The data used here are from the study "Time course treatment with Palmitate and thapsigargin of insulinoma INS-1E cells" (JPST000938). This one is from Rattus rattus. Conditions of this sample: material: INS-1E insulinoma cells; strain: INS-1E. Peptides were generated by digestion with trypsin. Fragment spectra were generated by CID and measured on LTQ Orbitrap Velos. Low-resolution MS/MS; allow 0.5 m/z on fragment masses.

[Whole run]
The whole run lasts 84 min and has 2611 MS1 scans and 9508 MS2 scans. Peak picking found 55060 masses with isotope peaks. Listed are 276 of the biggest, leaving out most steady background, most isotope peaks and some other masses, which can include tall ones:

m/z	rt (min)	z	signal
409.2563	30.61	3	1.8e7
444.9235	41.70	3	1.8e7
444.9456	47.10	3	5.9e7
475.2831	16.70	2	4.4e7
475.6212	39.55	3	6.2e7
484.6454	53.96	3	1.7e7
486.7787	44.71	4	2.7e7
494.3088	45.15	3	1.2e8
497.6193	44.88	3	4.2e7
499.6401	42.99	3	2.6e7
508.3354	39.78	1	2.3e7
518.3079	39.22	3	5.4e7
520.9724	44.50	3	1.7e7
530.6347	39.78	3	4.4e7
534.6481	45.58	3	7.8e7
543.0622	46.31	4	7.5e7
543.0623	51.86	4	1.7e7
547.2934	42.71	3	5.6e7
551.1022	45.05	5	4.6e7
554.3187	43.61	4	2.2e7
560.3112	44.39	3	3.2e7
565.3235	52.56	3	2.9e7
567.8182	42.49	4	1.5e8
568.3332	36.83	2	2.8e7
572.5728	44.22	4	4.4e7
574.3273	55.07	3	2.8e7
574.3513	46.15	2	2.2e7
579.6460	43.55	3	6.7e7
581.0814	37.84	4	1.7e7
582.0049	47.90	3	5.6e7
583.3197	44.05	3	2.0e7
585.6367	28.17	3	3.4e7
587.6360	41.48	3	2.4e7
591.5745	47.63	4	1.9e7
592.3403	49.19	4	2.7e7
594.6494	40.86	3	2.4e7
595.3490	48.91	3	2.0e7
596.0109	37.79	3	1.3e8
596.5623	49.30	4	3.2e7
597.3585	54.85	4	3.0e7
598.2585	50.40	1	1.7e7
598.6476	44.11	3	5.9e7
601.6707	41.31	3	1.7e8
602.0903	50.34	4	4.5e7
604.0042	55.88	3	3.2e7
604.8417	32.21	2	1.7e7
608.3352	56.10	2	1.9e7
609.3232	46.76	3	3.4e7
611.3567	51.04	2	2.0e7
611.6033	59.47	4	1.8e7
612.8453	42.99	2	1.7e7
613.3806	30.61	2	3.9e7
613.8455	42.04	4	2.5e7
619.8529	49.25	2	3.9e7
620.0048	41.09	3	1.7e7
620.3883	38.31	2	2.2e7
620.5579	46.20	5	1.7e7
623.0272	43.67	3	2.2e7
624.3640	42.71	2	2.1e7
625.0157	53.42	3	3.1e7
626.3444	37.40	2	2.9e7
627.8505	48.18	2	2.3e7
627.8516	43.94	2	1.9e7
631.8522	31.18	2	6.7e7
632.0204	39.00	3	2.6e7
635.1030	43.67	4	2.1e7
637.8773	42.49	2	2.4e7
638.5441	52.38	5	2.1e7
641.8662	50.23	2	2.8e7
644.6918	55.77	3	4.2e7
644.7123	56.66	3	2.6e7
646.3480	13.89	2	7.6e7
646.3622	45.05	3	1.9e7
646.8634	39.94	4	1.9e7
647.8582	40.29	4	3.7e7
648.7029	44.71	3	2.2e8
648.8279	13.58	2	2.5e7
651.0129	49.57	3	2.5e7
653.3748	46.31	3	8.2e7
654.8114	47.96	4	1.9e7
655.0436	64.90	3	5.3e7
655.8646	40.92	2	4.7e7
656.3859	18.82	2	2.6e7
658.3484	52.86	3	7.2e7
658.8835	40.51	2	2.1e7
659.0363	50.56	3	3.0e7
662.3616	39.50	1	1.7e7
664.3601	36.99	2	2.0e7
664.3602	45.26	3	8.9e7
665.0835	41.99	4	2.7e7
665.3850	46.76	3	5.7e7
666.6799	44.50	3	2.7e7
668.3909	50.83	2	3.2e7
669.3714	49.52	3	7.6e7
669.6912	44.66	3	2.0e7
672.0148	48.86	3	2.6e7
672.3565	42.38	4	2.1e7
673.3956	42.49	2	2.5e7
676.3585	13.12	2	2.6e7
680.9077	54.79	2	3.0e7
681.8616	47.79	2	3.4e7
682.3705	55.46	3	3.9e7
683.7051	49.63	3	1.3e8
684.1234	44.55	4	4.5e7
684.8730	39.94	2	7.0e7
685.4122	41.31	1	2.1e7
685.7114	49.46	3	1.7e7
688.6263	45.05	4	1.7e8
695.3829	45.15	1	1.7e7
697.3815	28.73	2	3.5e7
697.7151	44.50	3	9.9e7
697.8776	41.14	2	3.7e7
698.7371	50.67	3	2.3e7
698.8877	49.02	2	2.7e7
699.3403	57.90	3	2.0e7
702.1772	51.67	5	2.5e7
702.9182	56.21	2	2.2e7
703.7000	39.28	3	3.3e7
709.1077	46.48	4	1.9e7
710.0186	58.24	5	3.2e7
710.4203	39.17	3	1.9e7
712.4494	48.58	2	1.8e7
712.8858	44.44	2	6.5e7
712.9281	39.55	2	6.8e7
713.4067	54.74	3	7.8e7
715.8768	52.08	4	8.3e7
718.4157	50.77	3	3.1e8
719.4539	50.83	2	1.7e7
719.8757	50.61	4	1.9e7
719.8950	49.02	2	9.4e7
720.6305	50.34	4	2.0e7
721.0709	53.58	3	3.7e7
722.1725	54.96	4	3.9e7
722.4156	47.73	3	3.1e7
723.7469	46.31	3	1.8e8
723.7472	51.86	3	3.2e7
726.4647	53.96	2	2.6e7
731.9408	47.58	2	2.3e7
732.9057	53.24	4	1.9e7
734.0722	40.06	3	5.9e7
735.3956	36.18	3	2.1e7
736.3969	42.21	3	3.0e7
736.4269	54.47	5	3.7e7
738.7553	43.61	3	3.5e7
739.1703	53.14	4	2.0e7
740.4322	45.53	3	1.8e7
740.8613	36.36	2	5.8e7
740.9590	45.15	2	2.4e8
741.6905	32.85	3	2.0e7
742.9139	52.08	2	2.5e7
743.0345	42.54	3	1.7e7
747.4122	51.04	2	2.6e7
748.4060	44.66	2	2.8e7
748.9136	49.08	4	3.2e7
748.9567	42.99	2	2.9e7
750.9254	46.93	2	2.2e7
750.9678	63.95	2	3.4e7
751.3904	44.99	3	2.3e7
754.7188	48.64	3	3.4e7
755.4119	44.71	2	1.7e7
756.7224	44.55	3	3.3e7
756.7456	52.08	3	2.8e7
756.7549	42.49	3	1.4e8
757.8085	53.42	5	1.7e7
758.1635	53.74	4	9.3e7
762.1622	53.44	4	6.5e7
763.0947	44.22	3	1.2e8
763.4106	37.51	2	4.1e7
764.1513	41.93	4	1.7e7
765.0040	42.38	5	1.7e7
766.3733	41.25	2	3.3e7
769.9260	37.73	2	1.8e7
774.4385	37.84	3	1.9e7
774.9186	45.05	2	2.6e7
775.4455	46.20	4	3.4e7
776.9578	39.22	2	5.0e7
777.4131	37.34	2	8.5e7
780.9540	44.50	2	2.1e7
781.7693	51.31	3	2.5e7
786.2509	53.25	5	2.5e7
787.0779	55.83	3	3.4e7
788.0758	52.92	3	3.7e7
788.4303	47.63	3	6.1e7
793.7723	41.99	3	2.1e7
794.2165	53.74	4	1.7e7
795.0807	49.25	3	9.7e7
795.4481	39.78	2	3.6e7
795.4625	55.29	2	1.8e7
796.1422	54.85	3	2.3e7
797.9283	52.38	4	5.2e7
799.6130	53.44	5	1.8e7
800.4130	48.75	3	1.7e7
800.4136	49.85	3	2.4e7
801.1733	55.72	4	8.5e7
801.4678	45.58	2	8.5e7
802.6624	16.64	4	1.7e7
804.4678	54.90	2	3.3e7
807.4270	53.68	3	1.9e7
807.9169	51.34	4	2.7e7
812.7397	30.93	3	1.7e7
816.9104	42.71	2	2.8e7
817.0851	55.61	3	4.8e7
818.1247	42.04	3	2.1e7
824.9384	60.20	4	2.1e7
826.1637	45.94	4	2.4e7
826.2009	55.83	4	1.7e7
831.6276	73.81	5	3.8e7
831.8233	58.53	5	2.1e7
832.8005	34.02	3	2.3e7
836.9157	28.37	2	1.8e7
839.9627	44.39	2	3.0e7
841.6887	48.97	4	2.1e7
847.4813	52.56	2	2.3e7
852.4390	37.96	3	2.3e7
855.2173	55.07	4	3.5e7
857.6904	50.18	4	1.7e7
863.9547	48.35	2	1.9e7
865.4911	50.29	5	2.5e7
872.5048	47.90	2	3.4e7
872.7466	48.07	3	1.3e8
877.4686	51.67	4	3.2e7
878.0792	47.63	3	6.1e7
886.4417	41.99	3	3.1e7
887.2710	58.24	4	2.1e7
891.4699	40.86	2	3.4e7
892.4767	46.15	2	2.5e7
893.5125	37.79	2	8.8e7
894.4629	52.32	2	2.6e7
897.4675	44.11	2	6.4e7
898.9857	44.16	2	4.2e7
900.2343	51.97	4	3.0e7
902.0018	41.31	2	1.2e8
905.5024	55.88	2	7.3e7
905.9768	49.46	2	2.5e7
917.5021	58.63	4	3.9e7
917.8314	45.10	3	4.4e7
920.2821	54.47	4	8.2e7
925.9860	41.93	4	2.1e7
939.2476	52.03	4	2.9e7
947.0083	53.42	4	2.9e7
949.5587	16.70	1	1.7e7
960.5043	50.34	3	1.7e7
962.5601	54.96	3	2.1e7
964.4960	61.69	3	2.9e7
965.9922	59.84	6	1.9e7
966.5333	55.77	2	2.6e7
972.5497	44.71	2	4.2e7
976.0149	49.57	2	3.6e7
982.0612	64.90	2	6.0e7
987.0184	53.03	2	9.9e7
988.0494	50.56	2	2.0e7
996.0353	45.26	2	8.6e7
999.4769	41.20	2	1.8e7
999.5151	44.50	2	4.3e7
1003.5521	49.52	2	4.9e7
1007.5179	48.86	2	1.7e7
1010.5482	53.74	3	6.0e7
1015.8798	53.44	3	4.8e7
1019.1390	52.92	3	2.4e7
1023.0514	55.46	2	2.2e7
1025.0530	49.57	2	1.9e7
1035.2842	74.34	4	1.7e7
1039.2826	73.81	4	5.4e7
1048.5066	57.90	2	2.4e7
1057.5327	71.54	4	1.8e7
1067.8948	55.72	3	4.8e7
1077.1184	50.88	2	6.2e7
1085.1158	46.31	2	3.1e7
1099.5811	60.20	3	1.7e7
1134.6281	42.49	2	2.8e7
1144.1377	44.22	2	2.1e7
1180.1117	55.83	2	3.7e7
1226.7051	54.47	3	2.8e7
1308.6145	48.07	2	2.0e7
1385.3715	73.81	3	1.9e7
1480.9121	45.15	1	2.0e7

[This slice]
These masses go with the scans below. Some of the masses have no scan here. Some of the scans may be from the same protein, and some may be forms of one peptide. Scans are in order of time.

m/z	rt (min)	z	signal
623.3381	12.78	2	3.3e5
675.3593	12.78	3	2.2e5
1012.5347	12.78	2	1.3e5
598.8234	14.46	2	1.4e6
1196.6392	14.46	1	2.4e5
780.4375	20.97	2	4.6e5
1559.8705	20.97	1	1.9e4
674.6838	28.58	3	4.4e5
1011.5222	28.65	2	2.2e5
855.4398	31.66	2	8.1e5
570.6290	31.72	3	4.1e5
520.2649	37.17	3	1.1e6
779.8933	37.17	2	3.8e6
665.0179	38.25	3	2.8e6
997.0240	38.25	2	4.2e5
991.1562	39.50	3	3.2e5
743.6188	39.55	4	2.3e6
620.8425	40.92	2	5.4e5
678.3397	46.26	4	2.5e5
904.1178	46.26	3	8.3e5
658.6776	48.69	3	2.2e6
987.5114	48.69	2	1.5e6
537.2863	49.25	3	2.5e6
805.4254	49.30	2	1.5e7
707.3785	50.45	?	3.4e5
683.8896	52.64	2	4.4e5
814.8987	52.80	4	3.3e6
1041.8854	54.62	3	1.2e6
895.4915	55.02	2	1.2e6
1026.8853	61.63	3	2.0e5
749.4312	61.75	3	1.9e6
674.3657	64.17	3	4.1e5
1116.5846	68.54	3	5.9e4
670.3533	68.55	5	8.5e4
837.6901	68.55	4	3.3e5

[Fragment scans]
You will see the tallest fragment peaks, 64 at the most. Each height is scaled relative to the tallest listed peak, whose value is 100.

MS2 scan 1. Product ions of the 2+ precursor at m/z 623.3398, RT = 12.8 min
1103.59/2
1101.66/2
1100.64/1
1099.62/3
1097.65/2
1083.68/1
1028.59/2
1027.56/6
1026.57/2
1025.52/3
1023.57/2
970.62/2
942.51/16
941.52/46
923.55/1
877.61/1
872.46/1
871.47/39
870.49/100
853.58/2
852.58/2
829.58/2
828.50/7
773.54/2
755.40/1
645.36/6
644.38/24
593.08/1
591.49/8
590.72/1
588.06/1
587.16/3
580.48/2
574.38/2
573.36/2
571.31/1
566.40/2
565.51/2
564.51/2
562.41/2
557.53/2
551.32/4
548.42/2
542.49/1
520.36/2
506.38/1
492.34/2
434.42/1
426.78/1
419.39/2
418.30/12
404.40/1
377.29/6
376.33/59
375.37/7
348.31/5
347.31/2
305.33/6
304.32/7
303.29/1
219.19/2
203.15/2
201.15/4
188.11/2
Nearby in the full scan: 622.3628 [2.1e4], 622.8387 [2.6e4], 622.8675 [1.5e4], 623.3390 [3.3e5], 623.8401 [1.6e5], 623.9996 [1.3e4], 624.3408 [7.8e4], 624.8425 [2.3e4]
Candidates:
1. (itraq8)-APEPEAATR 75%
From: INSM transcriptional repressor 1 (Insm1, A0A8I6GJX9, Rattus norvegicus), if the peptide is right
Annotation: 348.31 (a1); 376.33 (b1); 377.29 (b1 M+1); 418.30 (y4); 419.39 (y4 M+1); 644.38 (y6); 645.36 (y6 M+1); 828.50 (b5); 829.58 (b5 M+1); 852.58 (y8-H2O); 870.49 (y8); 871.47 (y8 M+1)

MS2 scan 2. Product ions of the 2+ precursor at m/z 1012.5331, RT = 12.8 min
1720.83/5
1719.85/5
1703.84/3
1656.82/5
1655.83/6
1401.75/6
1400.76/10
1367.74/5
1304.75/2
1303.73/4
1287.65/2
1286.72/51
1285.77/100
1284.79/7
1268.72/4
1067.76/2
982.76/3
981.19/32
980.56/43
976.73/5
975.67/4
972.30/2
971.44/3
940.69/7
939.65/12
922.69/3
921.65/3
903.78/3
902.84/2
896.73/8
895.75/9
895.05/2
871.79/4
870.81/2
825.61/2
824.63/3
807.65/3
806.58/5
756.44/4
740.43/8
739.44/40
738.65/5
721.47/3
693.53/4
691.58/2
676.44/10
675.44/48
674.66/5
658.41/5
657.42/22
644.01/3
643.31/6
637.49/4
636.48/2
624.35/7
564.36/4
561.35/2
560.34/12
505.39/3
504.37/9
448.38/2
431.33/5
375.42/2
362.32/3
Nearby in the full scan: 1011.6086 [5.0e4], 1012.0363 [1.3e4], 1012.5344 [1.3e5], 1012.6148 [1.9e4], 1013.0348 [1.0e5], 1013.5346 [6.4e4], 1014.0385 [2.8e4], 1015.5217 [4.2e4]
Candidates:
1. (itraq8)-GM(ox)DDPK(itraq8)VPEQQR 99%
From: Carnitine O-acetyltransferase (Crat, Q704S8, Rattus norvegicus)
Annotation: 362.32 (b1); 431.33 (y3); 560.34 (y4); 561.35 (y4 M+1); 624.35 (b3); 657.42 (y5); 658.41 (y5 M+1); 675.44 (b7-H2O^2); 721.47 (b4-H2O); 739.44 (b4); 740.43 (b4 M+1); 756.44 (y6); 1268.72 (b6); 1285.77 (y8); 1286.72 (y8 M+1); 1367.74 (b7); 1400.76 (y9); 1401.75 (y9 M+1); 1703.84 (b10-H2O)

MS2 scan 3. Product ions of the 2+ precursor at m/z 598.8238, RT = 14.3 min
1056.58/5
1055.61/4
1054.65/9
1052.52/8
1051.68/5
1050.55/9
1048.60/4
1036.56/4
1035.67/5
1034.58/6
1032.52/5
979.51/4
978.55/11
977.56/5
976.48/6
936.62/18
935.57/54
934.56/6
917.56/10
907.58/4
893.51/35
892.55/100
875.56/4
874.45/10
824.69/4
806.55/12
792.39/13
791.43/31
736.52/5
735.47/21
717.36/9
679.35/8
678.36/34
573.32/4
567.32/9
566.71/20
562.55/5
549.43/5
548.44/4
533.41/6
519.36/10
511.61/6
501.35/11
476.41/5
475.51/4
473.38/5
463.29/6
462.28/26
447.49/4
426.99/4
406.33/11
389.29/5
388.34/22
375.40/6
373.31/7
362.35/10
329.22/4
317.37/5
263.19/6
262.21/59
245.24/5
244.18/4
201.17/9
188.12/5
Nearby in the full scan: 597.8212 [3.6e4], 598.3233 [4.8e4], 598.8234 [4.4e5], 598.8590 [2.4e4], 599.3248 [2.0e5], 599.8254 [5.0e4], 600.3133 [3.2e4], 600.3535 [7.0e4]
Candidates:
1. (itraq8)-TISEAESR 98%
From: Golgi apparatus membrane protein TVP23 homolog (Tvp23b, A6HFC9, Rattus norvegicus)
Annotation: 244.18 (y2-H2O); 245.24 (y2-NH3); 262.21 (y2); 373.31 (y3-H2O); 406.33 (b1); 462.28 (y4); 463.29 (y4 M+1); 501.35 (b2-H2O); 519.36 (b2); 573.32 (y5-H2O); 678.36 (y6); 679.35 (y6 M+1); 735.47 (b4); 736.52 (b4 M+1); 791.43 (y7); 792.39 (y7 M+1); 806.55 (b5); 907.58 (a6); 917.56 (b6-H2O); 935.57 (b6); 936.62 (b6 M+1)

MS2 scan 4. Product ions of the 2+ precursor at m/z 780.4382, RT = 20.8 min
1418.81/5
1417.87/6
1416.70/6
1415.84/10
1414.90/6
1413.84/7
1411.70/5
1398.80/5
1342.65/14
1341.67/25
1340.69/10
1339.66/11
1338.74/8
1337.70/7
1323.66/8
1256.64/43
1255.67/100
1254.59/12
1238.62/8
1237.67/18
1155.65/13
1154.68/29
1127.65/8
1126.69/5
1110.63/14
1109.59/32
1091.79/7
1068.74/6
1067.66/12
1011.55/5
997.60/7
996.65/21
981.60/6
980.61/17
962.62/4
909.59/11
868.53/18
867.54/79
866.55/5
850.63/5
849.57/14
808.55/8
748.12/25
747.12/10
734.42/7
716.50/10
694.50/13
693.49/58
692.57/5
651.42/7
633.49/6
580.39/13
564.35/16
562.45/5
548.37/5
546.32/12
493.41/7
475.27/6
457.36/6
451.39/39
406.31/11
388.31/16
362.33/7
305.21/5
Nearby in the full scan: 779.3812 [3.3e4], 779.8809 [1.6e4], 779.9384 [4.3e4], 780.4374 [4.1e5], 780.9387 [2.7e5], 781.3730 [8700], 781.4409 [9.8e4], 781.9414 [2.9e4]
Candidates:
1. (itraq8)-TSASTDIEK(itraq8) 99%
From: Microtubule-actin cross-linking factor 1 (Macf1, D3ZHV2, Rattus norvegicus)
Annotation: 406.31 (b1); 451.39 (y1); 475.27 (b2-H2O); 493.41 (b2); 546.32 (b3-H2O); 562.45 (y2-H2O); 564.35 (b3); 580.39 (y2); 633.49 (b4-H2O); 651.42 (b4); 693.49 (y3); 694.50 (y3 M+1); 734.42 (b5-H2O); 808.55 (y4); 849.57 (b6-H2O); 850.63 (b6-H2O M+1); 867.54 (b6); 868.53 (b6 M+1); 909.59 (y5); 962.62 (b7-H2O); 980.61 (b7); 981.60 (b7 M+1); 996.65 (y6); 997.60 (y6 M+1); 1067.66 (y7); 1068.74 (y7 M+1); 1109.59 (b8); 1110.63 (b8 M+1); 1154.68 (y8); 1155.65 (y8 M+1)

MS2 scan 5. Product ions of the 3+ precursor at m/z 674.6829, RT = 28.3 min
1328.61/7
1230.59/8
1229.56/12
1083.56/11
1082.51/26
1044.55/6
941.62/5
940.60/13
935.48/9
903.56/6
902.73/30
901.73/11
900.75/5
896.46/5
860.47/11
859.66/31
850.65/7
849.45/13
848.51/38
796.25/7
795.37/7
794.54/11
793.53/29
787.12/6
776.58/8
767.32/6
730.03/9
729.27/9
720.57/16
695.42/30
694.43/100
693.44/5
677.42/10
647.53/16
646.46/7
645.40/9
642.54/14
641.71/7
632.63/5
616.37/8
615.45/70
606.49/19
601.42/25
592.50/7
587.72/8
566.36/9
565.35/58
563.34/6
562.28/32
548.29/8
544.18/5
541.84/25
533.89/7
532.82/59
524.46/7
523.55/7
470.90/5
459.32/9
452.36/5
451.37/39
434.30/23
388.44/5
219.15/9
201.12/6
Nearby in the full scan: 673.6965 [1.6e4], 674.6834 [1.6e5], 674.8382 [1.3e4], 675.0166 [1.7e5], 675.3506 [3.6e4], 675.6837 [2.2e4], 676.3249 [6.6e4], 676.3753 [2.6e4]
Candidates:
1. (itraq8)-EQTGQSM(ox)FVENK(itraq8) 99%
From: G-protein coupled receptor family C group 5 member C (Gprc5c, Q3KRC4, Rattus norvegicus)
Annotation: 434.30 (b1); 451.37 (y1); 452.36 (y1 M+1); 459.32 (b6-H2O^2); 470.90 (y5^2); 532.82 (b7-H2O^2); 541.84 (b7^2); 548.29 (y2-NH3); 562.28 (b2); 563.34 (b2 M+1); 565.35 (y2); 566.36 (y2 M+1); 587.72 (y7^2); 606.49 (b8-H2O^2); 615.45 (b8^2); 645.40 (b3-H2O); 677.42 (y3-NH3); 694.43 (y3); 695.42 (y3 M+1); 720.57 (b10-H2O^2 or b4); 729.27 (b10^2); 776.58 (y4-NH3); 793.53 (y4); 794.54 (y4 M+1); 848.51 (b5); 849.45 (b5 M+1); 935.48 (b6); 940.60 (y5); 941.62 (y5 M+1); 1082.51 (b7); 1083.56 (b7 M+1); 1229.56 (b8); 1230.59 (b8 M+1); 1328.61 (b9)

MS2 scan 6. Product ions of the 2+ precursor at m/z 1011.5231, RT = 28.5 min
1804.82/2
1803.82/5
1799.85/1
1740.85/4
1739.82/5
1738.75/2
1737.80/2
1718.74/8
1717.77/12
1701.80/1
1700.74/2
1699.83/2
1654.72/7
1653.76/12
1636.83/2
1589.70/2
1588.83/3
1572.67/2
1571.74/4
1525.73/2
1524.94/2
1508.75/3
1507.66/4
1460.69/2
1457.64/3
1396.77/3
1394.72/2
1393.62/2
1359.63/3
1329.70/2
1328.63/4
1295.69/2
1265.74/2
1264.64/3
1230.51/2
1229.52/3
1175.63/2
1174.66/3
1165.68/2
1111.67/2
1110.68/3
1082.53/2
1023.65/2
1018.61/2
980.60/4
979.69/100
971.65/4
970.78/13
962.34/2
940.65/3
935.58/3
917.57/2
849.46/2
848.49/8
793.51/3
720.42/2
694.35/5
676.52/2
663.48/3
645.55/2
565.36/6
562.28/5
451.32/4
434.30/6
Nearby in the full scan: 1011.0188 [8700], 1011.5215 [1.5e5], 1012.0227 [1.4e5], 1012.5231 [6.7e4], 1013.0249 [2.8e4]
The same neutral mass as scan 5, in a different charge state and at about the same time. The peaks in common include that scan's b7, b8, b9, y1, y2, y3, y4 and y5.
Candidates:
1. (itraq8)-EQTGQSM(ox)FVENK(itraq8) 99%
From: G-protein coupled receptor family C group 5 member C (Gprc5c, Q3KRC4, Rattus norvegicus)
Annotation: 451.32 (y1); 562.28 (b2); 565.36 (y2); 663.48 (b3); 694.35 (y3); 720.42 (b4); 793.51 (y4); 848.49 (b5); 849.46 (b5 M+1); 935.58 (b6); 940.65 (y5); 1082.53 (b7); 1174.66 (y7); 1175.63 (y7 M+1); 1229.52 (b8); 1230.51 (b8 M+1); 1328.63 (b9); 1329.70 (b9 M+1); 1359.63 (y9); 1457.64 (b10); 1460.69 (y10); 1588.83 (y11); 1589.70 (y11 M+1)

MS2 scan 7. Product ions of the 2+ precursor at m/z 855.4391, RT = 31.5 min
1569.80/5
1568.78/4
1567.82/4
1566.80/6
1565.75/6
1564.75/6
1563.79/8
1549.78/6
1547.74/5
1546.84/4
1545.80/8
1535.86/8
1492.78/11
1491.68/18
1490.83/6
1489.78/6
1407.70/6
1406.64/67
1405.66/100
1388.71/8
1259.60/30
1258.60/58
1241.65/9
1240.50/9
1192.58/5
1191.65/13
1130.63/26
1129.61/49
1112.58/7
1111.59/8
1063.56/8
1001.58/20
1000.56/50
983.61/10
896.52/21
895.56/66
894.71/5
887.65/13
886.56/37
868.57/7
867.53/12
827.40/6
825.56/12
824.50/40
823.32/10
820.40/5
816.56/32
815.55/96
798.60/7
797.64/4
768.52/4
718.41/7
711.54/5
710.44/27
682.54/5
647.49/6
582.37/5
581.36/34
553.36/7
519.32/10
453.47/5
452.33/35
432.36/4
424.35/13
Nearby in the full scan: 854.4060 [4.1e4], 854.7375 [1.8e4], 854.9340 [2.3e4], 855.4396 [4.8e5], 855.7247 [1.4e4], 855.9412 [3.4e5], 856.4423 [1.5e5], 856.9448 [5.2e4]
Candidates:
1. (itraq8)-FEENAPAQSTGVR 99%
From: F-actin monooxygenase (Mical3, A0A8I6A4K7, Rattus norvegicus)
Annotation: 424.35 (a1); 432.36 (y4); 452.33 (b1); 453.47 (b1 M+1); 519.32 (y5); 553.36 (a2); 581.36 (b2); 582.37 (b2 M+1); 647.49 (y6); 682.54 (a3); 710.44 (b3); 711.54 (b3 M+1); 718.41 (y7); 798.60 (y8-NH3); 815.55 (y8); 816.56 (y8 M+1); 824.50 (b4); 825.56 (b4 M+1); 867.53 (a5); 886.56 (y9); 887.65 (y9 M+1); 895.56 (b5); 896.52 (b5 M+1); 983.61 (y10-NH3); 1000.56 (y10); 1001.58 (y10 M+1); 1063.56 (b7); 1111.59 (y11-H2O); 1129.61 (y11); 1130.63 (y11 M+1); 1191.65 (b8); 1192.58 (b8 M+1); 1241.65 (y12-NH3); 1258.60 (y12); 1259.60 (y12 M+1); 1535.86 (b12)

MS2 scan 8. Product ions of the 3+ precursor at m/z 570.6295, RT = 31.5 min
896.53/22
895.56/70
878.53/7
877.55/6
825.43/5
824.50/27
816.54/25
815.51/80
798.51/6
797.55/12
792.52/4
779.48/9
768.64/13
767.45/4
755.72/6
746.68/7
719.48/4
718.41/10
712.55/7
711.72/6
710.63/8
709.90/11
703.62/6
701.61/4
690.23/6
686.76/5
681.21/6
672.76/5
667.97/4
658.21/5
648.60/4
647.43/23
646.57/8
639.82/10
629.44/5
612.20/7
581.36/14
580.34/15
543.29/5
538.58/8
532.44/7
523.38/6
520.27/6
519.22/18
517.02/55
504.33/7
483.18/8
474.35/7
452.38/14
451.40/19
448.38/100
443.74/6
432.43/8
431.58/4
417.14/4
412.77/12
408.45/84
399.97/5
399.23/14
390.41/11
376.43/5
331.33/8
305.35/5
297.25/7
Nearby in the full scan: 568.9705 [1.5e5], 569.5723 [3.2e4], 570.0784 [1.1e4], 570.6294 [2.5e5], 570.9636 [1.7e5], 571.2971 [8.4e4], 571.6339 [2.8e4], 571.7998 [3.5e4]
Same neutral mass as scan 7, in a different charge state and at about the same time. Shared peaks include that scan's b4, b5, y4, y5, y6, y7 and y8.
Candidates:
1. (itraq8)-FEENAPAQSTGVR 99%
From: F-actin monooxygenase (Mical3, A0A8I6A4K7, Rattus norvegicus)
Annotation: 331.33 (y3); 408.45 (y8^2); 412.77 (b4^2); 432.43 (y4); 448.38 (b5^2); 519.22 (y5); 520.27 (y5 M+1); 639.82 (b9^2); 647.43 (y6); 648.60 (y6 M+1); 709.90 (b11-H2O^2); 718.41 (y7); 719.48 (y7 M+1); 768.64 (b12^2); 797.55 (y8-H2O); 815.51 (y8); 816.54 (y8 M+1); 824.50 (b4); 825.43 (b4 M+1); 877.55 (b5-H2O); 878.53 (b5-NH3); 895.56 (b5); 896.53 (b5 M+1)

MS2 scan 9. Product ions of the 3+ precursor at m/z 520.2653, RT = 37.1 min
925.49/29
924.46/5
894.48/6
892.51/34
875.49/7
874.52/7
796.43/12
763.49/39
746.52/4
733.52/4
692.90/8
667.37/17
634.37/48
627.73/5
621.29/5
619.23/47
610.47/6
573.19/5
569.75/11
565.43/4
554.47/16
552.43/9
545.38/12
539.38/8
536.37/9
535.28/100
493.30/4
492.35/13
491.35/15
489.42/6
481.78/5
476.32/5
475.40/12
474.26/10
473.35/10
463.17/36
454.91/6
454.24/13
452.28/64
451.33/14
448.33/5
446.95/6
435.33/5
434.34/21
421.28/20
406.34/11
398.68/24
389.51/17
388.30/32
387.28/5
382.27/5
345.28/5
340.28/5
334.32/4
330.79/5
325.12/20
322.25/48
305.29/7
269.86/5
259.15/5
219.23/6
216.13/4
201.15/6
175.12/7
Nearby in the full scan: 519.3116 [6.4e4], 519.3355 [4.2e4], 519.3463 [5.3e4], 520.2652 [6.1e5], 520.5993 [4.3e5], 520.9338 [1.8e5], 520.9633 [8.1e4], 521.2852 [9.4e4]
Candidates:
1. (itraq8)-M(ox)SQEEVNVFR 99%
From: Probable ATP-dependent RNA helicase DDX46 (Ddx46, Q62780, Rattus norvegicus)
Annotation: 175.12 (y1); 305.29 (y2-NH3); 322.25 (y2); 382.27 (y6^2); 398.68 (b4^2); 421.28 (y3); 446.95 (y7^2); 452.28 (b1); 454.24 (b5-H2O^2); 463.17 (b5^2); 535.28 (y4); 536.37 (y4 M+1); 539.38 (b2); 545.38 (y9-H2O^2); 554.47 (y9^2); 569.75 (b7^2); 619.23 (b8^2); 634.37 (y5); 667.37 (b3); 692.90 (b9^2); 763.49 (y6); 796.43 (b4); 874.52 (y7-H2O); 875.49 (y7-NH3); 892.51 (y7); 925.49 (b5)

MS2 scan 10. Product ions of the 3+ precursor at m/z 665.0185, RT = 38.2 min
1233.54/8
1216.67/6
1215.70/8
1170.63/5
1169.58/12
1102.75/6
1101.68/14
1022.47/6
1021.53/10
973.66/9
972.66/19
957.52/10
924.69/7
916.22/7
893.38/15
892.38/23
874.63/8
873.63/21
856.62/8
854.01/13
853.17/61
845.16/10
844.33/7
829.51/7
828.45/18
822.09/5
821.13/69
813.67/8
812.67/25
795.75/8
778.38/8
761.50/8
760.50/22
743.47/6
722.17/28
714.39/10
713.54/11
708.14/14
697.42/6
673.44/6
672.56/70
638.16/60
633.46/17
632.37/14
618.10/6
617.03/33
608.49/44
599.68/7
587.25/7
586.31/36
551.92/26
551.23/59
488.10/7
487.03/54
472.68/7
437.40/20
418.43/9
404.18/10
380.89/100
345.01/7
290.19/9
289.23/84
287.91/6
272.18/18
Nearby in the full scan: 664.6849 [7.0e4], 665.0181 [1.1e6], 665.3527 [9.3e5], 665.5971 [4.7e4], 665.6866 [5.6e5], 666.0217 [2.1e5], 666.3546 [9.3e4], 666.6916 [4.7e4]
Candidates:
1. (itraq8)-IRADIVENQVM(ox)DNR 99%
From: Glutathione S-transferase Mu 1 (Gstm1, P04905, Rattus norvegicus)
Annotation: 272.18 (y2-NH3); 287.91 (b2^2); 289.23 (y2); 380.89 (b4^2); 404.18 (y3); 418.43 (b1); 437.40 (b5^2); 487.03 (b6^2); 551.23 (y4); 608.49 (b8^2); 617.03 (y10^2); 632.37 (y5-H2O); 672.56 (b9^2); 722.17 (b10^2); 743.47 (b4-NH3); 760.50 (b4); 761.50 (b4 M+1); 778.38 (y6); 795.75 (b11^2); 853.17 (b12^2); 856.62 (b5-NH3); 873.63 (b5); 874.63 (b5 M+1); 892.38 (y7); 893.38 (y7 M+1); 972.66 (b6); 973.66 (b6 M+1); 1021.53 (y8); 1022.47 (y8 M+1); 1101.68 (b7); 1102.75 (b7 M+1); 1215.70 (b8); 1216.67 (b8 M+1); 1233.54 (y10)

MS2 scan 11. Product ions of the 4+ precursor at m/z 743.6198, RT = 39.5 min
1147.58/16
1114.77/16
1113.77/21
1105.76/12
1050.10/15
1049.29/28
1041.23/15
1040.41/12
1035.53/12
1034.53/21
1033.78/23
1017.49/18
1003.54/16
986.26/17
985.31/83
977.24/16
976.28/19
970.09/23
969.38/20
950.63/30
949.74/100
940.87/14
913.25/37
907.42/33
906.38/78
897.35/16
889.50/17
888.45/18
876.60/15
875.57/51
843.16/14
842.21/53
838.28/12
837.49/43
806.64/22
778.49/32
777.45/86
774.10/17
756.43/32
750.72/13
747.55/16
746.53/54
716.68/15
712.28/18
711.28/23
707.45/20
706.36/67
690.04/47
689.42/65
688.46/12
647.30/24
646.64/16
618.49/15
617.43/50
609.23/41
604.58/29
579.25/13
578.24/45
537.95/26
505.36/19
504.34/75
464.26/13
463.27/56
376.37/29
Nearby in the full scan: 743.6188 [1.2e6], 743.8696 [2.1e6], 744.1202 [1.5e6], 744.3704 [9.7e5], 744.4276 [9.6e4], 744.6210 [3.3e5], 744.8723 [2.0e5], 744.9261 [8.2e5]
Candidates:
1. (itraq8)-AQLEEQASQHRLELQEAQDQC(cam)R 99%
From: CAP-GLY domain containing linker protein 2 (Clip2, G3V949, Rattus norvegicus)
Annotation: 376.37 (b1); 463.27 (y3); 464.26 (y3 M+1); 504.34 (b2); 505.36 (b2 M+1); 578.24 (y4); 579.25 (y4 M+1); 609.23 (b13^3); 617.43 (b3); 618.49 (b3 M+1); 706.36 (y5); 707.45 (y5 M+1); 746.53 (b4); 747.55 (b4 M+1); 756.43 (b17^3); 777.45 (y6); 778.49 (y6 M+1); 837.49 (b19^3); 842.21 (y13^2); 875.57 (b5); 876.60 (b5 M+1); 888.45 (y7-H2O); 906.38 (y7); 907.42 (y7 M+1); 913.25 (b13^2); 949.74 (y15^2); 985.31 (y16^2); 1003.54 (b6); 1017.49 (y8-NH3); 1033.78 (b15^2); 1034.53 (y8); 1035.53 (y8 M+1); 1049.29 (y17^2); 1113.77 (y18^2); 1147.58 (y9)

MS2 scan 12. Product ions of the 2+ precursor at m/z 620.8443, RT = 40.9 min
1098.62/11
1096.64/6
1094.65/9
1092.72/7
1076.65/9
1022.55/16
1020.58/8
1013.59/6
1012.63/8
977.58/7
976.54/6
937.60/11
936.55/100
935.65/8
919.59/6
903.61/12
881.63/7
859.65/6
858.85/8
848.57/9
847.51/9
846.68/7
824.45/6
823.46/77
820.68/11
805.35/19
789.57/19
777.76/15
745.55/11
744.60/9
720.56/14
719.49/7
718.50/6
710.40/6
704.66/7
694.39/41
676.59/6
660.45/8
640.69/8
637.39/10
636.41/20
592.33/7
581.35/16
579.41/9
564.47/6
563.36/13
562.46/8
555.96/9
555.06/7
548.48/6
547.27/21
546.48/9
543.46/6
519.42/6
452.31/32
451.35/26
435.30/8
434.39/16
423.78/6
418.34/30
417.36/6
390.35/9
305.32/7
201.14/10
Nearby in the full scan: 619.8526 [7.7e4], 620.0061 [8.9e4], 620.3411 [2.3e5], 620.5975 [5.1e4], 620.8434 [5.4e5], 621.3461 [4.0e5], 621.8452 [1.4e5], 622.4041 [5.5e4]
Candidates:
1. (itraq8)-IELENYR 95%
From: F-actin monooxygenase (Mical3, A0A8I6A4K7, Rattus norvegicus)
Annotation: 390.35 (a1); 418.34 (b1); 452.31 (y3); 519.42 (a2); 547.27 (b2); 563.36 (y4-H2O); 564.47 (y4-H2O M+1); 581.35 (y4); 660.45 (b3); 694.39 (y5); 789.57 (b4); 823.46 (y6); 824.45 (y6 M+1); 903.61 (b5)

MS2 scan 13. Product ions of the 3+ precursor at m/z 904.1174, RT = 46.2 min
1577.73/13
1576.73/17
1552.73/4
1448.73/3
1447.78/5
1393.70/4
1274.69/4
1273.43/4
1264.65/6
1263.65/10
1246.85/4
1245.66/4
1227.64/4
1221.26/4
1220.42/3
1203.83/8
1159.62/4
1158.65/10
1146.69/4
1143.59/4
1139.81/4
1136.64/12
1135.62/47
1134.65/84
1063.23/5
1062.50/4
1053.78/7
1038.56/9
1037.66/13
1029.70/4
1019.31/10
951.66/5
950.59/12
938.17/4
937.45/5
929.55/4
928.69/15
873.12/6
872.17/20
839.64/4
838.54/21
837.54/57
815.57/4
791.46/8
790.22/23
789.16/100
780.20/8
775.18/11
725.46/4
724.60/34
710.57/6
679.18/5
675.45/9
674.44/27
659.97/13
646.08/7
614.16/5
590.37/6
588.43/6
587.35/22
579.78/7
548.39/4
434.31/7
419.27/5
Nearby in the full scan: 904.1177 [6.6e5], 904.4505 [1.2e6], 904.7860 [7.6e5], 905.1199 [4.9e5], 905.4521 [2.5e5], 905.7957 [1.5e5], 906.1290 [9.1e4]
Candidates:
1. (itraq8)-ERPQLTEC(cam)EEPSIYSPAFPR 99%
From: Membrane-associated phosphatidylinositol transfer protein 1 (Pitpnm1, Q5U2N3, Rattus norvegicus)
Annotation: 419.27 (y3); 434.31 (b1); 587.35 (y5); 588.43 (y5 M+1); 590.37 (b2); 659.97 (b8^2); 674.44 (y6); 675.45 (y6 M+1); 724.60 (b9^2); 789.16 (b10^2); 815.57 (b4); 837.54 (y7); 838.54 (y7 M+1); 872.17 (b12-H2O^2); 928.69 (b5); 929.55 (b5 M+1); 937.45 (b13^2); 950.59 (y8); 951.66 (y8 M+1); 1019.31 (b14^2); 1029.70 (b6); 1037.66 (y9); 1038.56 (y9 M+1); 1062.50 (b15^2); 1134.65 (y10); 1135.62 (y10 M+1); 1146.69 (b17^2); 1158.65 (b7); 1159.62 (b7 M+1); 1220.42 (b18^2); 1245.66 (y11-H2O); 1263.65 (y11); 1264.65 (y11 M+1); 1447.78 (b9); 1448.73 (b9 M+1); 1552.73 (y13); 1576.73 (b10); 1577.73 (b10 M+1)

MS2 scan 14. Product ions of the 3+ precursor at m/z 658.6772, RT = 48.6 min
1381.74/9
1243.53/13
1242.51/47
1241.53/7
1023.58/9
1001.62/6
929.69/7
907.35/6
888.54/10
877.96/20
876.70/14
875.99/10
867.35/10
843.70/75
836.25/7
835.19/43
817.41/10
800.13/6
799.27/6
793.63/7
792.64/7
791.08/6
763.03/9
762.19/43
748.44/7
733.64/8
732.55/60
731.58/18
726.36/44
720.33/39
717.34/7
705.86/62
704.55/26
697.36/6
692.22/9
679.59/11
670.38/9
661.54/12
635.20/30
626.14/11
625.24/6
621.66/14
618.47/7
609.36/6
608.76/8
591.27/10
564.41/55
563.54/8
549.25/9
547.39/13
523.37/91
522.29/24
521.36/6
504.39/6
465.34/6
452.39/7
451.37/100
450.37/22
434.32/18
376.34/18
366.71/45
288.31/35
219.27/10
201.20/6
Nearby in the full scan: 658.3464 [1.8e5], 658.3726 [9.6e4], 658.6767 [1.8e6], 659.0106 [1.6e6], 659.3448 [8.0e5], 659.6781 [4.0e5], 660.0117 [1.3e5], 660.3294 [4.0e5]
Candidates:
1. (itraq8)-AFPC(cam)W(diox)DEPAIK(itraq8) 85%
From: Aminopeptidase (Npepps, F1M9V7, Rattus norvegicus)
Annotation: 366.71 (y4^2); 376.34 (b1); 434.32 (y1-NH3); 451.37 (y1); 452.39 (y1 M+1); 523.37 (b2); 547.39 (y2-NH3); 564.41 (y2); 618.47 (y3-NH3); 621.66 (b7^2); 661.54 (b8-H2O^2); 670.38 (b8^2); 705.86 (b9^2); 726.36 (y9^2); 732.55 (y4); 733.64 (y4 M+1); 762.19 (b10^2); 791.08 (y10-H2O^2); 800.13 (y10^2); 1242.51 (b7); 1243.53 (b7 M+1)

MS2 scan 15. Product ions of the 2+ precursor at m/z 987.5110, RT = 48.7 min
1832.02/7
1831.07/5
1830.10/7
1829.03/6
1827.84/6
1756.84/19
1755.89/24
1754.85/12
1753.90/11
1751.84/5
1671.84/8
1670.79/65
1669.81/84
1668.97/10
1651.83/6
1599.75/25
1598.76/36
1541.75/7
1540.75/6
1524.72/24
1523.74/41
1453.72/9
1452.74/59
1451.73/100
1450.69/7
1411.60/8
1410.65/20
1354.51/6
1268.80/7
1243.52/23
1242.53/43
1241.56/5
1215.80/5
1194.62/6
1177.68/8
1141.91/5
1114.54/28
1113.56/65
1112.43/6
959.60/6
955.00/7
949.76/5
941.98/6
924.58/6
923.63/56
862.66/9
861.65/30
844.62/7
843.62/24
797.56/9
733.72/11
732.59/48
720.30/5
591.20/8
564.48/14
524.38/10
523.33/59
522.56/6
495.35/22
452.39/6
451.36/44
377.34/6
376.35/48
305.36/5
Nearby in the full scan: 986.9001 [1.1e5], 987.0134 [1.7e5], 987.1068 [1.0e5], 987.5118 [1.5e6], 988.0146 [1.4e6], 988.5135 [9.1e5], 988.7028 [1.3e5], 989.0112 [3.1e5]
The same neutral mass as scan 14, in a different charge state and at about the same time. Recurring here: that scan's b1, b2, b7, y1, y2 and y4.
Candidates:
1. (itraq8)-AFPC(cam)W(diox)DEPAIK(itraq8) 90%
From: Aminopeptidase (Npepps, F1M9V7, Rattus norvegicus)
Annotation: 376.35 (b1); 377.34 (b1 M+1); 451.36 (y1); 452.39 (y1 M+1); 495.35 (a2); 523.33 (b2); 524.38 (b2 M+1); 564.48 (y2); 732.59 (y4); 733.72 (y4 M+1); 843.62 (y5-H2O); 861.65 (y5); 862.66 (y5 M+1); 959.60 (y6-NH3); 1113.56 (b6); 1114.54 (b6 M+1); 1177.68 (y7-NH3); 1194.62 (y7); 1242.53 (b7); 1243.52 (b7 M+1); 1410.65 (b9); 1411.60 (b9 M+1); 1451.73 (y9); 1452.74 (y9 M+1); 1523.74 (b10); 1524.72 (b10 M+1); 1598.76 (y10); 1599.75 (y10 M+1)

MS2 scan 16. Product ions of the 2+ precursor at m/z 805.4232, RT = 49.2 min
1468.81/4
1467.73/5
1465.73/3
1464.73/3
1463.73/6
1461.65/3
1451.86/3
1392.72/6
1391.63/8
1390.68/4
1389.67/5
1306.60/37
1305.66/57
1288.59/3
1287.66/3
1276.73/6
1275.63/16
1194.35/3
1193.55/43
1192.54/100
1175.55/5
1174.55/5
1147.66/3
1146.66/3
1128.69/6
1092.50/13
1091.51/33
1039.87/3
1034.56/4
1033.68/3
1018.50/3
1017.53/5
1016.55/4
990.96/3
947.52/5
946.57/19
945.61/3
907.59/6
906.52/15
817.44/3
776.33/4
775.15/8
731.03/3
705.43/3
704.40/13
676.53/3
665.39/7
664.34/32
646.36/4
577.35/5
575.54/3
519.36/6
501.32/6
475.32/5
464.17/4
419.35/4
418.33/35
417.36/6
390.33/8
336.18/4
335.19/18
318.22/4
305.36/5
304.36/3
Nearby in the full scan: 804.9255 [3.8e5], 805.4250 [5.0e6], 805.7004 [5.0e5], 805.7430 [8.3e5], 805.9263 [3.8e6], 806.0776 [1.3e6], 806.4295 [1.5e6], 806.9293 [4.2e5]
Candidates:
1. (itraq8)-ITGQLESLEC(cam)R 90%
From: Microtubule-actin cross-linking factor 1 (Macf1, D3ZHV2, Rattus norvegicus)
Annotation: 318.22 (y2-NH3); 335.19 (y2); 390.33 (a1); 418.33 (b1); 419.35 (b1 M+1); 464.17 (y3); 501.32 (b2-H2O); 519.36 (b2); 577.35 (y4); 646.36 (y5-H2O); 664.34 (y5); 665.39 (y5 M+1); 676.53 (a4); 704.40 (b4); 705.43 (b4 M+1); 817.44 (b5); 906.52 (y7); 907.59 (y7 M+1); 946.57 (b6); 947.52 (b6 M+1); 1017.53 (y8-NH3); 1018.50 (y8-NH3 M+1); 1033.68 (b7); 1034.56 (y8); 1091.51 (y9); 1092.50 (y9 M+1); 1128.69 (b8-H2O); 1146.66 (b8); 1174.55 (y10-H2O); 1192.54 (y10); 1193.55 (y10 M+1); 1275.63 (b9); 1276.73 (b9 M+1)

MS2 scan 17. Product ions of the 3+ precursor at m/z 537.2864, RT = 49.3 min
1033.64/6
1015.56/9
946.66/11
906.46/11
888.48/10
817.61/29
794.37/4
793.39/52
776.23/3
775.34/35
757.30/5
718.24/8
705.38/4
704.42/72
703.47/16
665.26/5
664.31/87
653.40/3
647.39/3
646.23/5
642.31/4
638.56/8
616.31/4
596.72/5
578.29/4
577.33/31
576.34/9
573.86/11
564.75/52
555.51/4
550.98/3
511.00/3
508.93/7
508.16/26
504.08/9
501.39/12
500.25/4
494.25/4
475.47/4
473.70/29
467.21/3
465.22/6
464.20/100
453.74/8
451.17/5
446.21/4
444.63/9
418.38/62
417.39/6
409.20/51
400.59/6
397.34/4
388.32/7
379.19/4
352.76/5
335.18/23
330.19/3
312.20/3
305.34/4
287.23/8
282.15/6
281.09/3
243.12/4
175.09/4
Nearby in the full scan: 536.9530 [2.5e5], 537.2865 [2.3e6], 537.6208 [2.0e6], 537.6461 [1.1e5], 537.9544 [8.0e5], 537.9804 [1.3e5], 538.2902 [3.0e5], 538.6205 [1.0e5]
The same neutral mass as scan 16, in a different charge state and at about the same time. Recurring here: that scan's b5, b6, b7, y2, y3, y4, y5 and y7.
Candidates:
1. (itraq8)-ITGQLESLEC(cam)R 99%
From: Microtubule-actin cross-linking factor 1 (Macf1, D3ZHV2, Rattus norvegicus)
Annotation: 175.09 (y1); 335.18 (y2); 397.34 (y6^2); 409.20 (b5^2); 418.38 (b1); 446.21 (y3-H2O); 453.74 (y7^2); 464.20 (y3); 465.22 (y3 M+1); 473.70 (b6^2); 501.39 (b2-H2O); 564.75 (b8-H2O^2); 573.86 (b8^2); 576.34 (b3); 577.33 (y4); 578.29 (y4 M+1); 596.72 (y10^2); 638.56 (b9^2); 664.31 (y5); 665.26 (y5 M+1); 704.42 (b4); 705.38 (b4 M+1); 718.24 (b10^2); 793.39 (y6); 794.37 (y6 M+1); 817.61 (b5); 888.48 (y7-H2O); 906.46 (y7); 946.66 (b6); 1015.56 (b7-H2O); 1033.64 (b7)

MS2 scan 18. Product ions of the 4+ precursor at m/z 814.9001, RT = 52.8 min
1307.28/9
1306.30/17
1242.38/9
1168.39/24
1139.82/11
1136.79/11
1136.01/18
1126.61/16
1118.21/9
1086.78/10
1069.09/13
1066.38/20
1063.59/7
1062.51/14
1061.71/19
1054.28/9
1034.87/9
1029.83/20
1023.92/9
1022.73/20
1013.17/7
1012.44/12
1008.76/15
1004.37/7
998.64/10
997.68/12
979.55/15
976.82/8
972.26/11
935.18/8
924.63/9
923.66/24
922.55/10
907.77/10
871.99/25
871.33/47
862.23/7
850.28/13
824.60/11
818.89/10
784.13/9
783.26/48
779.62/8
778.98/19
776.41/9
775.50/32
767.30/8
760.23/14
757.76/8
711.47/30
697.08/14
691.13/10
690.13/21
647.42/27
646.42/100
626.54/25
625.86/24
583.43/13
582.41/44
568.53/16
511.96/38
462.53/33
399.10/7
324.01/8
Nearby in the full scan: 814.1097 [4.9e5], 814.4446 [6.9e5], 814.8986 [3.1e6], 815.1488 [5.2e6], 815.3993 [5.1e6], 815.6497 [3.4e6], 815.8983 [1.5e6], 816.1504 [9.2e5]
Candidates:
1. (itraq8)-RVTYVVLDEADRMFDM(diox)GFEPQVM(ox)R 20%
2. (itraq8)-RVTYVVLDEADRM(diox)FDMGFEPQVM(ox)R 15%
From: Probable ATP-dependent RNA helicase DDX46 (Ddx46, Q62780, Rattus norvegicus), if the peptide is right
Annotation for the first candidate: 462.53 (b5^2); 511.96 (b6^2); 568.53 (b7^2); 625.86 (b8^2); 646.42 (y5); 647.42 (y5 M+1); 775.50 (y6); 776.41 (y6 M+1); 824.60 (b4); 871.33 (b19^3); 922.55 (y7); 923.66 (b5); 924.63 (b5 M+1); 979.55 (y8); 1004.37 (y16^2); 1022.73 (b6); 1023.92 (b6 M+1); 1061.71 (y17^2); 1118.21 (y18^2); 1139.82 (b16^2); 1168.39 (b17^2); 1306.30 (b19^2)

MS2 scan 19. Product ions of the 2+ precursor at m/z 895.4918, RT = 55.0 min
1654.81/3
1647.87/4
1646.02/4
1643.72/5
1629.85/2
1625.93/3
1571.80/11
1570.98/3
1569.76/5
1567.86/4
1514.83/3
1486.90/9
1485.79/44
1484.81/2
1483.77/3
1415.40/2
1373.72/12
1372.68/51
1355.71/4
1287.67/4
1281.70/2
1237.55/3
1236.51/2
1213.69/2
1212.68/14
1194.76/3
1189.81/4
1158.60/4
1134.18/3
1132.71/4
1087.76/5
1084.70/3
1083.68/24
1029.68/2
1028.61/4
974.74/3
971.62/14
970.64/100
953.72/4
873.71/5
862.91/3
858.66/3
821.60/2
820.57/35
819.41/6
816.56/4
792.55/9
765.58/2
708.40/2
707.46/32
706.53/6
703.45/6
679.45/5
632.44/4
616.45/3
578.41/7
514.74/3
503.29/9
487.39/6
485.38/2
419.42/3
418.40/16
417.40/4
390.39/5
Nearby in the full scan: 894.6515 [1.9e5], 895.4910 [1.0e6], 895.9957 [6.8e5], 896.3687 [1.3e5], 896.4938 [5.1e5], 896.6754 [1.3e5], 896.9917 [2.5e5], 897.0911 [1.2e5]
Candidates:
1. (itraq8)-IC(cam)ELPGLAEQVTR 99%
From: Mitochondrial antiviral-signaling protein (Mavs, Q66HG9, Rattus norvegicus)
Annotation: 390.39 (a1); 418.40 (b1); 419.42 (b1 M+1); 485.38 (y4-H2O); 503.29 (y4); 578.41 (b2); 632.44 (y5); 679.45 (a3); 703.45 (y6); 707.46 (b3); 708.40 (b3 M+1); 792.55 (a4); 816.56 (y7); 820.57 (b4); 821.60 (b4 M+1); 970.64 (y9); 971.62 (y9 M+1); 974.74 (b6); 1083.68 (y10); 1084.70 (y10 M+1); 1087.76 (b7); 1158.60 (b8); 1194.76 (y11-H2O); 1212.68 (y11); 1213.69 (y11 M+1); 1287.67 (b9); 1355.71 (y12-NH3); 1372.68 (y12); 1373.72 (y12 M+1); 1514.83 (b11)

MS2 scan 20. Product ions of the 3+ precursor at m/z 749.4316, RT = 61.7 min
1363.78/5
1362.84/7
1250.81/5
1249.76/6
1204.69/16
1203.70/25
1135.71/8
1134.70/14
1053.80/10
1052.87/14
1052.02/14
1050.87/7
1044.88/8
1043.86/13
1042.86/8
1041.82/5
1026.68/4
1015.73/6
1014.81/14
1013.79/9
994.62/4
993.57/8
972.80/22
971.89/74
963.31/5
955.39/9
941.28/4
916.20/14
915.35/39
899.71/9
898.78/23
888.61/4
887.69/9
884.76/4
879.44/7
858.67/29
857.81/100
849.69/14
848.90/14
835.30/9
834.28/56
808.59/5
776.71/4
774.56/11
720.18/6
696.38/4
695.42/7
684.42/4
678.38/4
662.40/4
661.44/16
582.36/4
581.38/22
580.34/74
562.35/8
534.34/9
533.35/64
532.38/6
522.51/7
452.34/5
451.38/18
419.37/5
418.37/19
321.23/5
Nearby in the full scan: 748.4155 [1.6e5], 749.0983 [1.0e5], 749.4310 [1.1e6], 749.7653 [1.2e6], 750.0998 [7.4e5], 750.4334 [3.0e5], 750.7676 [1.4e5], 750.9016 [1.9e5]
Candidates:
1. (itraq8)-IDQLIRPINALDELYR 99%
From: Phosphatidylinositol 3,4,5-trisphosphate-dependent Rac exchanger 1 protein (Prex1, A0A8I6GLR6, Rattus norvegicus)
Annotation: 321.23 (y2-NH3); 418.37 (b1); 419.37 (b1 M+1); 451.38 (y3); 452.34 (y3 M+1); 522.51 (b6^2); 533.35 (b2); 534.34 (b2 M+1); 562.35 (y4-H2O); 580.34 (y4); 581.38 (y4 M+1); 661.44 (b3); 662.40 (b3 M+1); 678.38 (y5-NH3); 684.42 (b9^2); 695.42 (y5); 720.18 (b10^2); 774.56 (b4); 776.71 (b11^2); 808.59 (y6); 834.28 (b12^2); 857.81 (y14^2); 879.44 (y7); 887.69 (b5); 888.61 (b5 M+1); 898.78 (b13^2); 915.35 (y15^2); 955.39 (b14^2); 993.57 (y8); 994.62 (y8 M+1); 1026.68 (b6-NH3); 1203.70 (y10); 1204.69 (y10 M+1)

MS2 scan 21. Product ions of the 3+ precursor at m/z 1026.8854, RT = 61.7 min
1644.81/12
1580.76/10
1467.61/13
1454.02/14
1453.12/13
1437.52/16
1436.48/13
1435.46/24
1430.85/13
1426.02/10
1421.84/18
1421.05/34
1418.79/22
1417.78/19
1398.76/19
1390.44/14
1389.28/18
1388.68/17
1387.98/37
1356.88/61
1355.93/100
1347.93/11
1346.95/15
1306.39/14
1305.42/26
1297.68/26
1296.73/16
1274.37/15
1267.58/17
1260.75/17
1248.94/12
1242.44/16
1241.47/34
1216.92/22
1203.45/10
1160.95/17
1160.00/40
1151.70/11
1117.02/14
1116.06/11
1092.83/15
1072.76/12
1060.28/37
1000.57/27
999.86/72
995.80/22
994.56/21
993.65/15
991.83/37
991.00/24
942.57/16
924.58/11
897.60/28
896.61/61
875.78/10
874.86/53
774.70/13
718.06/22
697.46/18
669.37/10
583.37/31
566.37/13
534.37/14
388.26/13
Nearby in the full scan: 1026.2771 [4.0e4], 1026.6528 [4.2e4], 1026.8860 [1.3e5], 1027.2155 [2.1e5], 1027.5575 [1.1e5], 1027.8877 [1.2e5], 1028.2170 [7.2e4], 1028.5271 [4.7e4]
Candidates:
1. (itraq8)-TQYSSAM(ox)LESLLPGIRDLSLPPVDR 99%
From: Aminopeptidase (Npepps, F1M9V7, Rattus norvegicus)
Annotation: 534.37 (b2); 566.37 (y5-NH3); 583.37 (y5); 669.37 (y12^2 or a3); 697.46 (b3); 718.06 (y13^2); 774.70 (y14^2); 874.86 (y16^2); 896.61 (y8); 897.60 (y8 M+1); 924.58 (b6-H2O); 942.57 (b6); 993.65 (y9-H2O); 994.56 (y9-NH3); 995.80 (y18^2); 1060.28 (y19-H2O^2); 1248.94 (b20^2); 1297.68 (b21^2); 1418.79 (b10); 1453.12 (b24^2); 1644.81 (b12)

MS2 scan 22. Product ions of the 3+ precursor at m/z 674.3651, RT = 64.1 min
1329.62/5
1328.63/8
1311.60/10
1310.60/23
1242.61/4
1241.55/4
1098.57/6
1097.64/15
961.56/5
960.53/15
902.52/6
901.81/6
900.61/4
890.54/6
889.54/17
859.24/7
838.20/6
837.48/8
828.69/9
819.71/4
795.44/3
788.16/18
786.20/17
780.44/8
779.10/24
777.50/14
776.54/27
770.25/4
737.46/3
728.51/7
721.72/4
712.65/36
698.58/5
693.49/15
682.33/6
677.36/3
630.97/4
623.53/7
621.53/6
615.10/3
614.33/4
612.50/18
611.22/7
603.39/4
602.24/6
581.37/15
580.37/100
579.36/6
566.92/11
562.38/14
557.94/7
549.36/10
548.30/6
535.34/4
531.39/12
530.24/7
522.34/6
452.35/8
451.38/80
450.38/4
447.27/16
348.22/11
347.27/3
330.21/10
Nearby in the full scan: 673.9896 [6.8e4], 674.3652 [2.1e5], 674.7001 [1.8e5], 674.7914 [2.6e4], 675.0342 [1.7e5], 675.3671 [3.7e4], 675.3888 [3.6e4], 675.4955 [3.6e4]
Candidates:
1. (ac)-ASFVTEVLAHSGSLEK(itraq8) 99%
From: Centromere/kinetochore protein zw10 homolog (Zw10, Q4V8C2, Rattus norvegicus)
Annotation: 330.21 (b3-H2O); 347.27 (y3^2); 348.22 (b3); 447.27 (b4); 451.38 (y1); 452.35 (y1 M+1); 530.24 (b5-H2O); 531.39 (y7^2); 548.30 (b5); 549.36 (b10^2); 562.38 (y2-H2O); 566.92 (y8^2); 580.37 (y2); 581.37 (y2 M+1); 612.50 (b12-H2O^2); 621.53 (b12^2); 623.53 (y9^2); 677.36 (b6); 693.49 (y3); 712.65 (b14-H2O^2); 728.51 (y11-H2O^2); 737.46 (y11^2); 776.54 (b7); 777.50 (b7 M+1); 779.10 (y12-H2O^2); 780.44 (y4); 786.20 (b15^2); 788.16 (y12^2); 828.69 (y13-H2O^2); 889.54 (b8); 890.54 (b8 M+1); 960.53 (b9); 961.56 (b9 M+1); 1097.64 (b10); 1098.57 (b10 M+1); 1241.55 (b12); 1242.61 (b12 M+1); 1310.60 (b13-H2O); 1311.60 (b13-H2O M+1); 1328.63 (b13); 1329.62 (b13 M+1)

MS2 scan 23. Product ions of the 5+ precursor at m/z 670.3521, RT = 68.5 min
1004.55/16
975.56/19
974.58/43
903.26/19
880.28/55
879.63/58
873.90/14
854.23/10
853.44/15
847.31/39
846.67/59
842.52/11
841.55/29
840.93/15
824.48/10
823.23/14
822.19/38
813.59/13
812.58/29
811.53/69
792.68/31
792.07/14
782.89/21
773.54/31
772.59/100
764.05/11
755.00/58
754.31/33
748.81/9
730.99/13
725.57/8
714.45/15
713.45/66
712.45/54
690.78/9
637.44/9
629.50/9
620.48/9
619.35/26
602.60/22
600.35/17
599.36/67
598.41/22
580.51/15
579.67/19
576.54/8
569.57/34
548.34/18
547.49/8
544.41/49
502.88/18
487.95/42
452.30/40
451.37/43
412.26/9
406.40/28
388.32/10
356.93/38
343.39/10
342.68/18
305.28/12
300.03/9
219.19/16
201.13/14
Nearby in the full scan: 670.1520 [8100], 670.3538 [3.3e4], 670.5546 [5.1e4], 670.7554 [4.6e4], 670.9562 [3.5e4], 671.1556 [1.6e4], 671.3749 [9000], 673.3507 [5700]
Candidates:
1. (itraq8)-M(ox)FIVYLADK(itraq8)VYDNFYQDM(ox)K(itraq8) 99%
From: Coxsackie virus and adenovirus receptor-like 1 (Cxadrl1, G3V9H2, Rattus norvegicus)
Annotation: 451.37 (y1); 502.88 (y5^2); 576.54 (y6^2); 598.41 (y2); 599.36 (b2); 600.35 (b2 M+1); 712.45 (b3); 713.45 (y3); 714.45 (y3 M+1); 772.59 (y9^2); 811.53 (b4); 812.58 (b4 M+1); 822.19 (y10^2); 841.55 (y4); 842.52 (y4 M+1); 846.67 (y15^3); 853.44 (b9^2); 879.63 (y16^3); 903.26 (b10^2); 974.58 (b5); 975.56 (b5 M+1); 1004.55 (y5)

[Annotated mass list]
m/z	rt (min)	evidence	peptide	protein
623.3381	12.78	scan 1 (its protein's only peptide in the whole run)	(itraq8)-APEPEAATR (uncertain)	Insm1, if the peptide is right (rests on one peptide)
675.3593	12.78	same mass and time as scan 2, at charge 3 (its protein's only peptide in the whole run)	(itraq8)-GM(ox)DDPK(itraq8)VPEQQR	Crat (rests on one peptide)
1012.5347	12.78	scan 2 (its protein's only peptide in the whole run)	(itraq8)-GM(ox)DDPK(itraq8)VPEQQR	Crat (rests on one peptide)
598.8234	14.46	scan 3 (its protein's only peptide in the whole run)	(itraq8)-TISEAESR	Tvp23b (rests on one peptide)
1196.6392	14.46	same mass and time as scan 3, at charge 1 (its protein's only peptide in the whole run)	(itraq8)-TISEAESR	Tvp23b (rests on one peptide)
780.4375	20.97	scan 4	(itraq8)-TSASTDIEK(itraq8)	Macf1
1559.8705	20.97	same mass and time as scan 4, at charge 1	(itraq8)-TSASTDIEK(itraq8)	Macf1
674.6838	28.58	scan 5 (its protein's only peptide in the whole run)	(itraq8)-EQTGQSM(ox)FVENK(itraq8)	Gprc5c (rests on one peptide)
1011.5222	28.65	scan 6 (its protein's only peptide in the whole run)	(itraq8)-EQTGQSM(ox)FVENK(itraq8)	Gprc5c (rests on one peptide)
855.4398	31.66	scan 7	(itraq8)-FEENAPAQSTGVR	Mical3
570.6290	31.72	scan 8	(itraq8)-FEENAPAQSTGVR	Mical3
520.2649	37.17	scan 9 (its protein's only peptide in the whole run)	(itraq8)-M(ox)SQEEVNVFR	Ddx46 (rests on one peptide)
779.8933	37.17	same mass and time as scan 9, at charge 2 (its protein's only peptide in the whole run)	(itraq8)-M(ox)SQEEVNVFR	Ddx46 (rests on one peptide)
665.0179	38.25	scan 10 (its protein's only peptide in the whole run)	(itraq8)-IRADIVENQVM(ox)DNR	Gstm1 (rests on one peptide)
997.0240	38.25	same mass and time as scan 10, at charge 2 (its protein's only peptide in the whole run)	(itraq8)-IRADIVENQVM(ox)DNR	Gstm1 (rests on one peptide)
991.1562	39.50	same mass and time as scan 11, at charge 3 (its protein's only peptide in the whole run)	(itraq8)-AQLEEQASQHRLELQEAQDQC(cam)R	Clip2 (rests on one peptide)
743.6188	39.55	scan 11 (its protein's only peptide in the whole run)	(itraq8)-AQLEEQASQHRLELQEAQDQC(cam)R	Clip2 (rests on one peptide)
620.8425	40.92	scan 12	(itraq8)-IELENYR	Mical3
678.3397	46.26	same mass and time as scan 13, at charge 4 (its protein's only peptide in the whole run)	(itraq8)-ERPQLTEC(cam)EEPSIYSPAFPR	Pitpnm1 (rests on one peptide)
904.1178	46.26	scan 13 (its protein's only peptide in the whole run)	(itraq8)-ERPQLTEC(cam)EEPSIYSPAFPR	Pitpnm1 (rests on one peptide)
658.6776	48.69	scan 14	(itraq8)-AFPC(cam)W(diox)DEPAIK(itraq8)	Npepps
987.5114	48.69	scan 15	(itraq8)-AFPC(cam)W(diox)DEPAIK(itraq8)	Npepps
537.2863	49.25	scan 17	(itraq8)-ITGQLESLEC(cam)R	Macf1
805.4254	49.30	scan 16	(itraq8)-ITGQLESLEC(cam)R	Macf1
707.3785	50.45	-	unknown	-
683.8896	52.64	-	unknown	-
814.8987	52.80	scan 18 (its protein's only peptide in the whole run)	(itraq8)-RVTYVVLDEADRMFDM(diox)GFEPQVM(ox)R (only a guess)	Ddx46, if the peptide is right (rests on one peptide)
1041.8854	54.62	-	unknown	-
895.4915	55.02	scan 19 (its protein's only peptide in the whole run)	(itraq8)-IC(cam)ELPGLAEQVTR	Mavs (rests on one peptide)
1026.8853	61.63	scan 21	(itraq8)-TQYSSAM(ox)LESLLPGIRDLSLPPVDR	Npepps
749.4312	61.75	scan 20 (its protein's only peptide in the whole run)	(itraq8)-IDQLIRPINALDELYR	Prex1 (rests on one peptide)
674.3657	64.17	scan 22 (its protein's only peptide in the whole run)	(ac)-ASFVTEVLAHSGSLEK(itraq8)	Zw10 (rests on one peptide)
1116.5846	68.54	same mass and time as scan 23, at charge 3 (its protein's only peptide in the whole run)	(itraq8)-M(ox)FIVYLADK(itraq8)VYDNFYQDM(ox)K(itraq8)	Cxadrl1 (rests on one peptide)
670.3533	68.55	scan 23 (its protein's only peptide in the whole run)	(itraq8)-M(ox)FIVYLADK(itraq8)VYDNFYQDM(ox)K(itraq8)	Cxadrl1 (rests on one peptide)
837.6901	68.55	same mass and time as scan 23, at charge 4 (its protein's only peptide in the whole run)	(itraq8)-M(ox)FIVYLADK(itraq8)VYDNFYQDM(ox)K(itraq8)	Cxadrl1 (rests on one peptide)

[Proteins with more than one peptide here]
- Scans 4, 16 and 17: 2 peptides of Microtubule-actin cross-linking factor 1 (Macf1, D3ZHV2, Rattus norvegicus). These scans cover residues 1454-1462 and 3356-3366 of its 5430 residues.
- Scans 7, 8 and 12: 2 peptides of F-actin monooxygenase (Mical3, A0A8I6A4K7, Rattus norvegicus). These scans cover residues 733-745 and 1043-1049 of its 2200 residues.
- Scans 14, 15 and 21: 2 peptides of Aminopeptidase (Npepps, F1M9V7, Rattus norvegicus). These scans cover residues 188-198 and 592-616 of its 920 residues.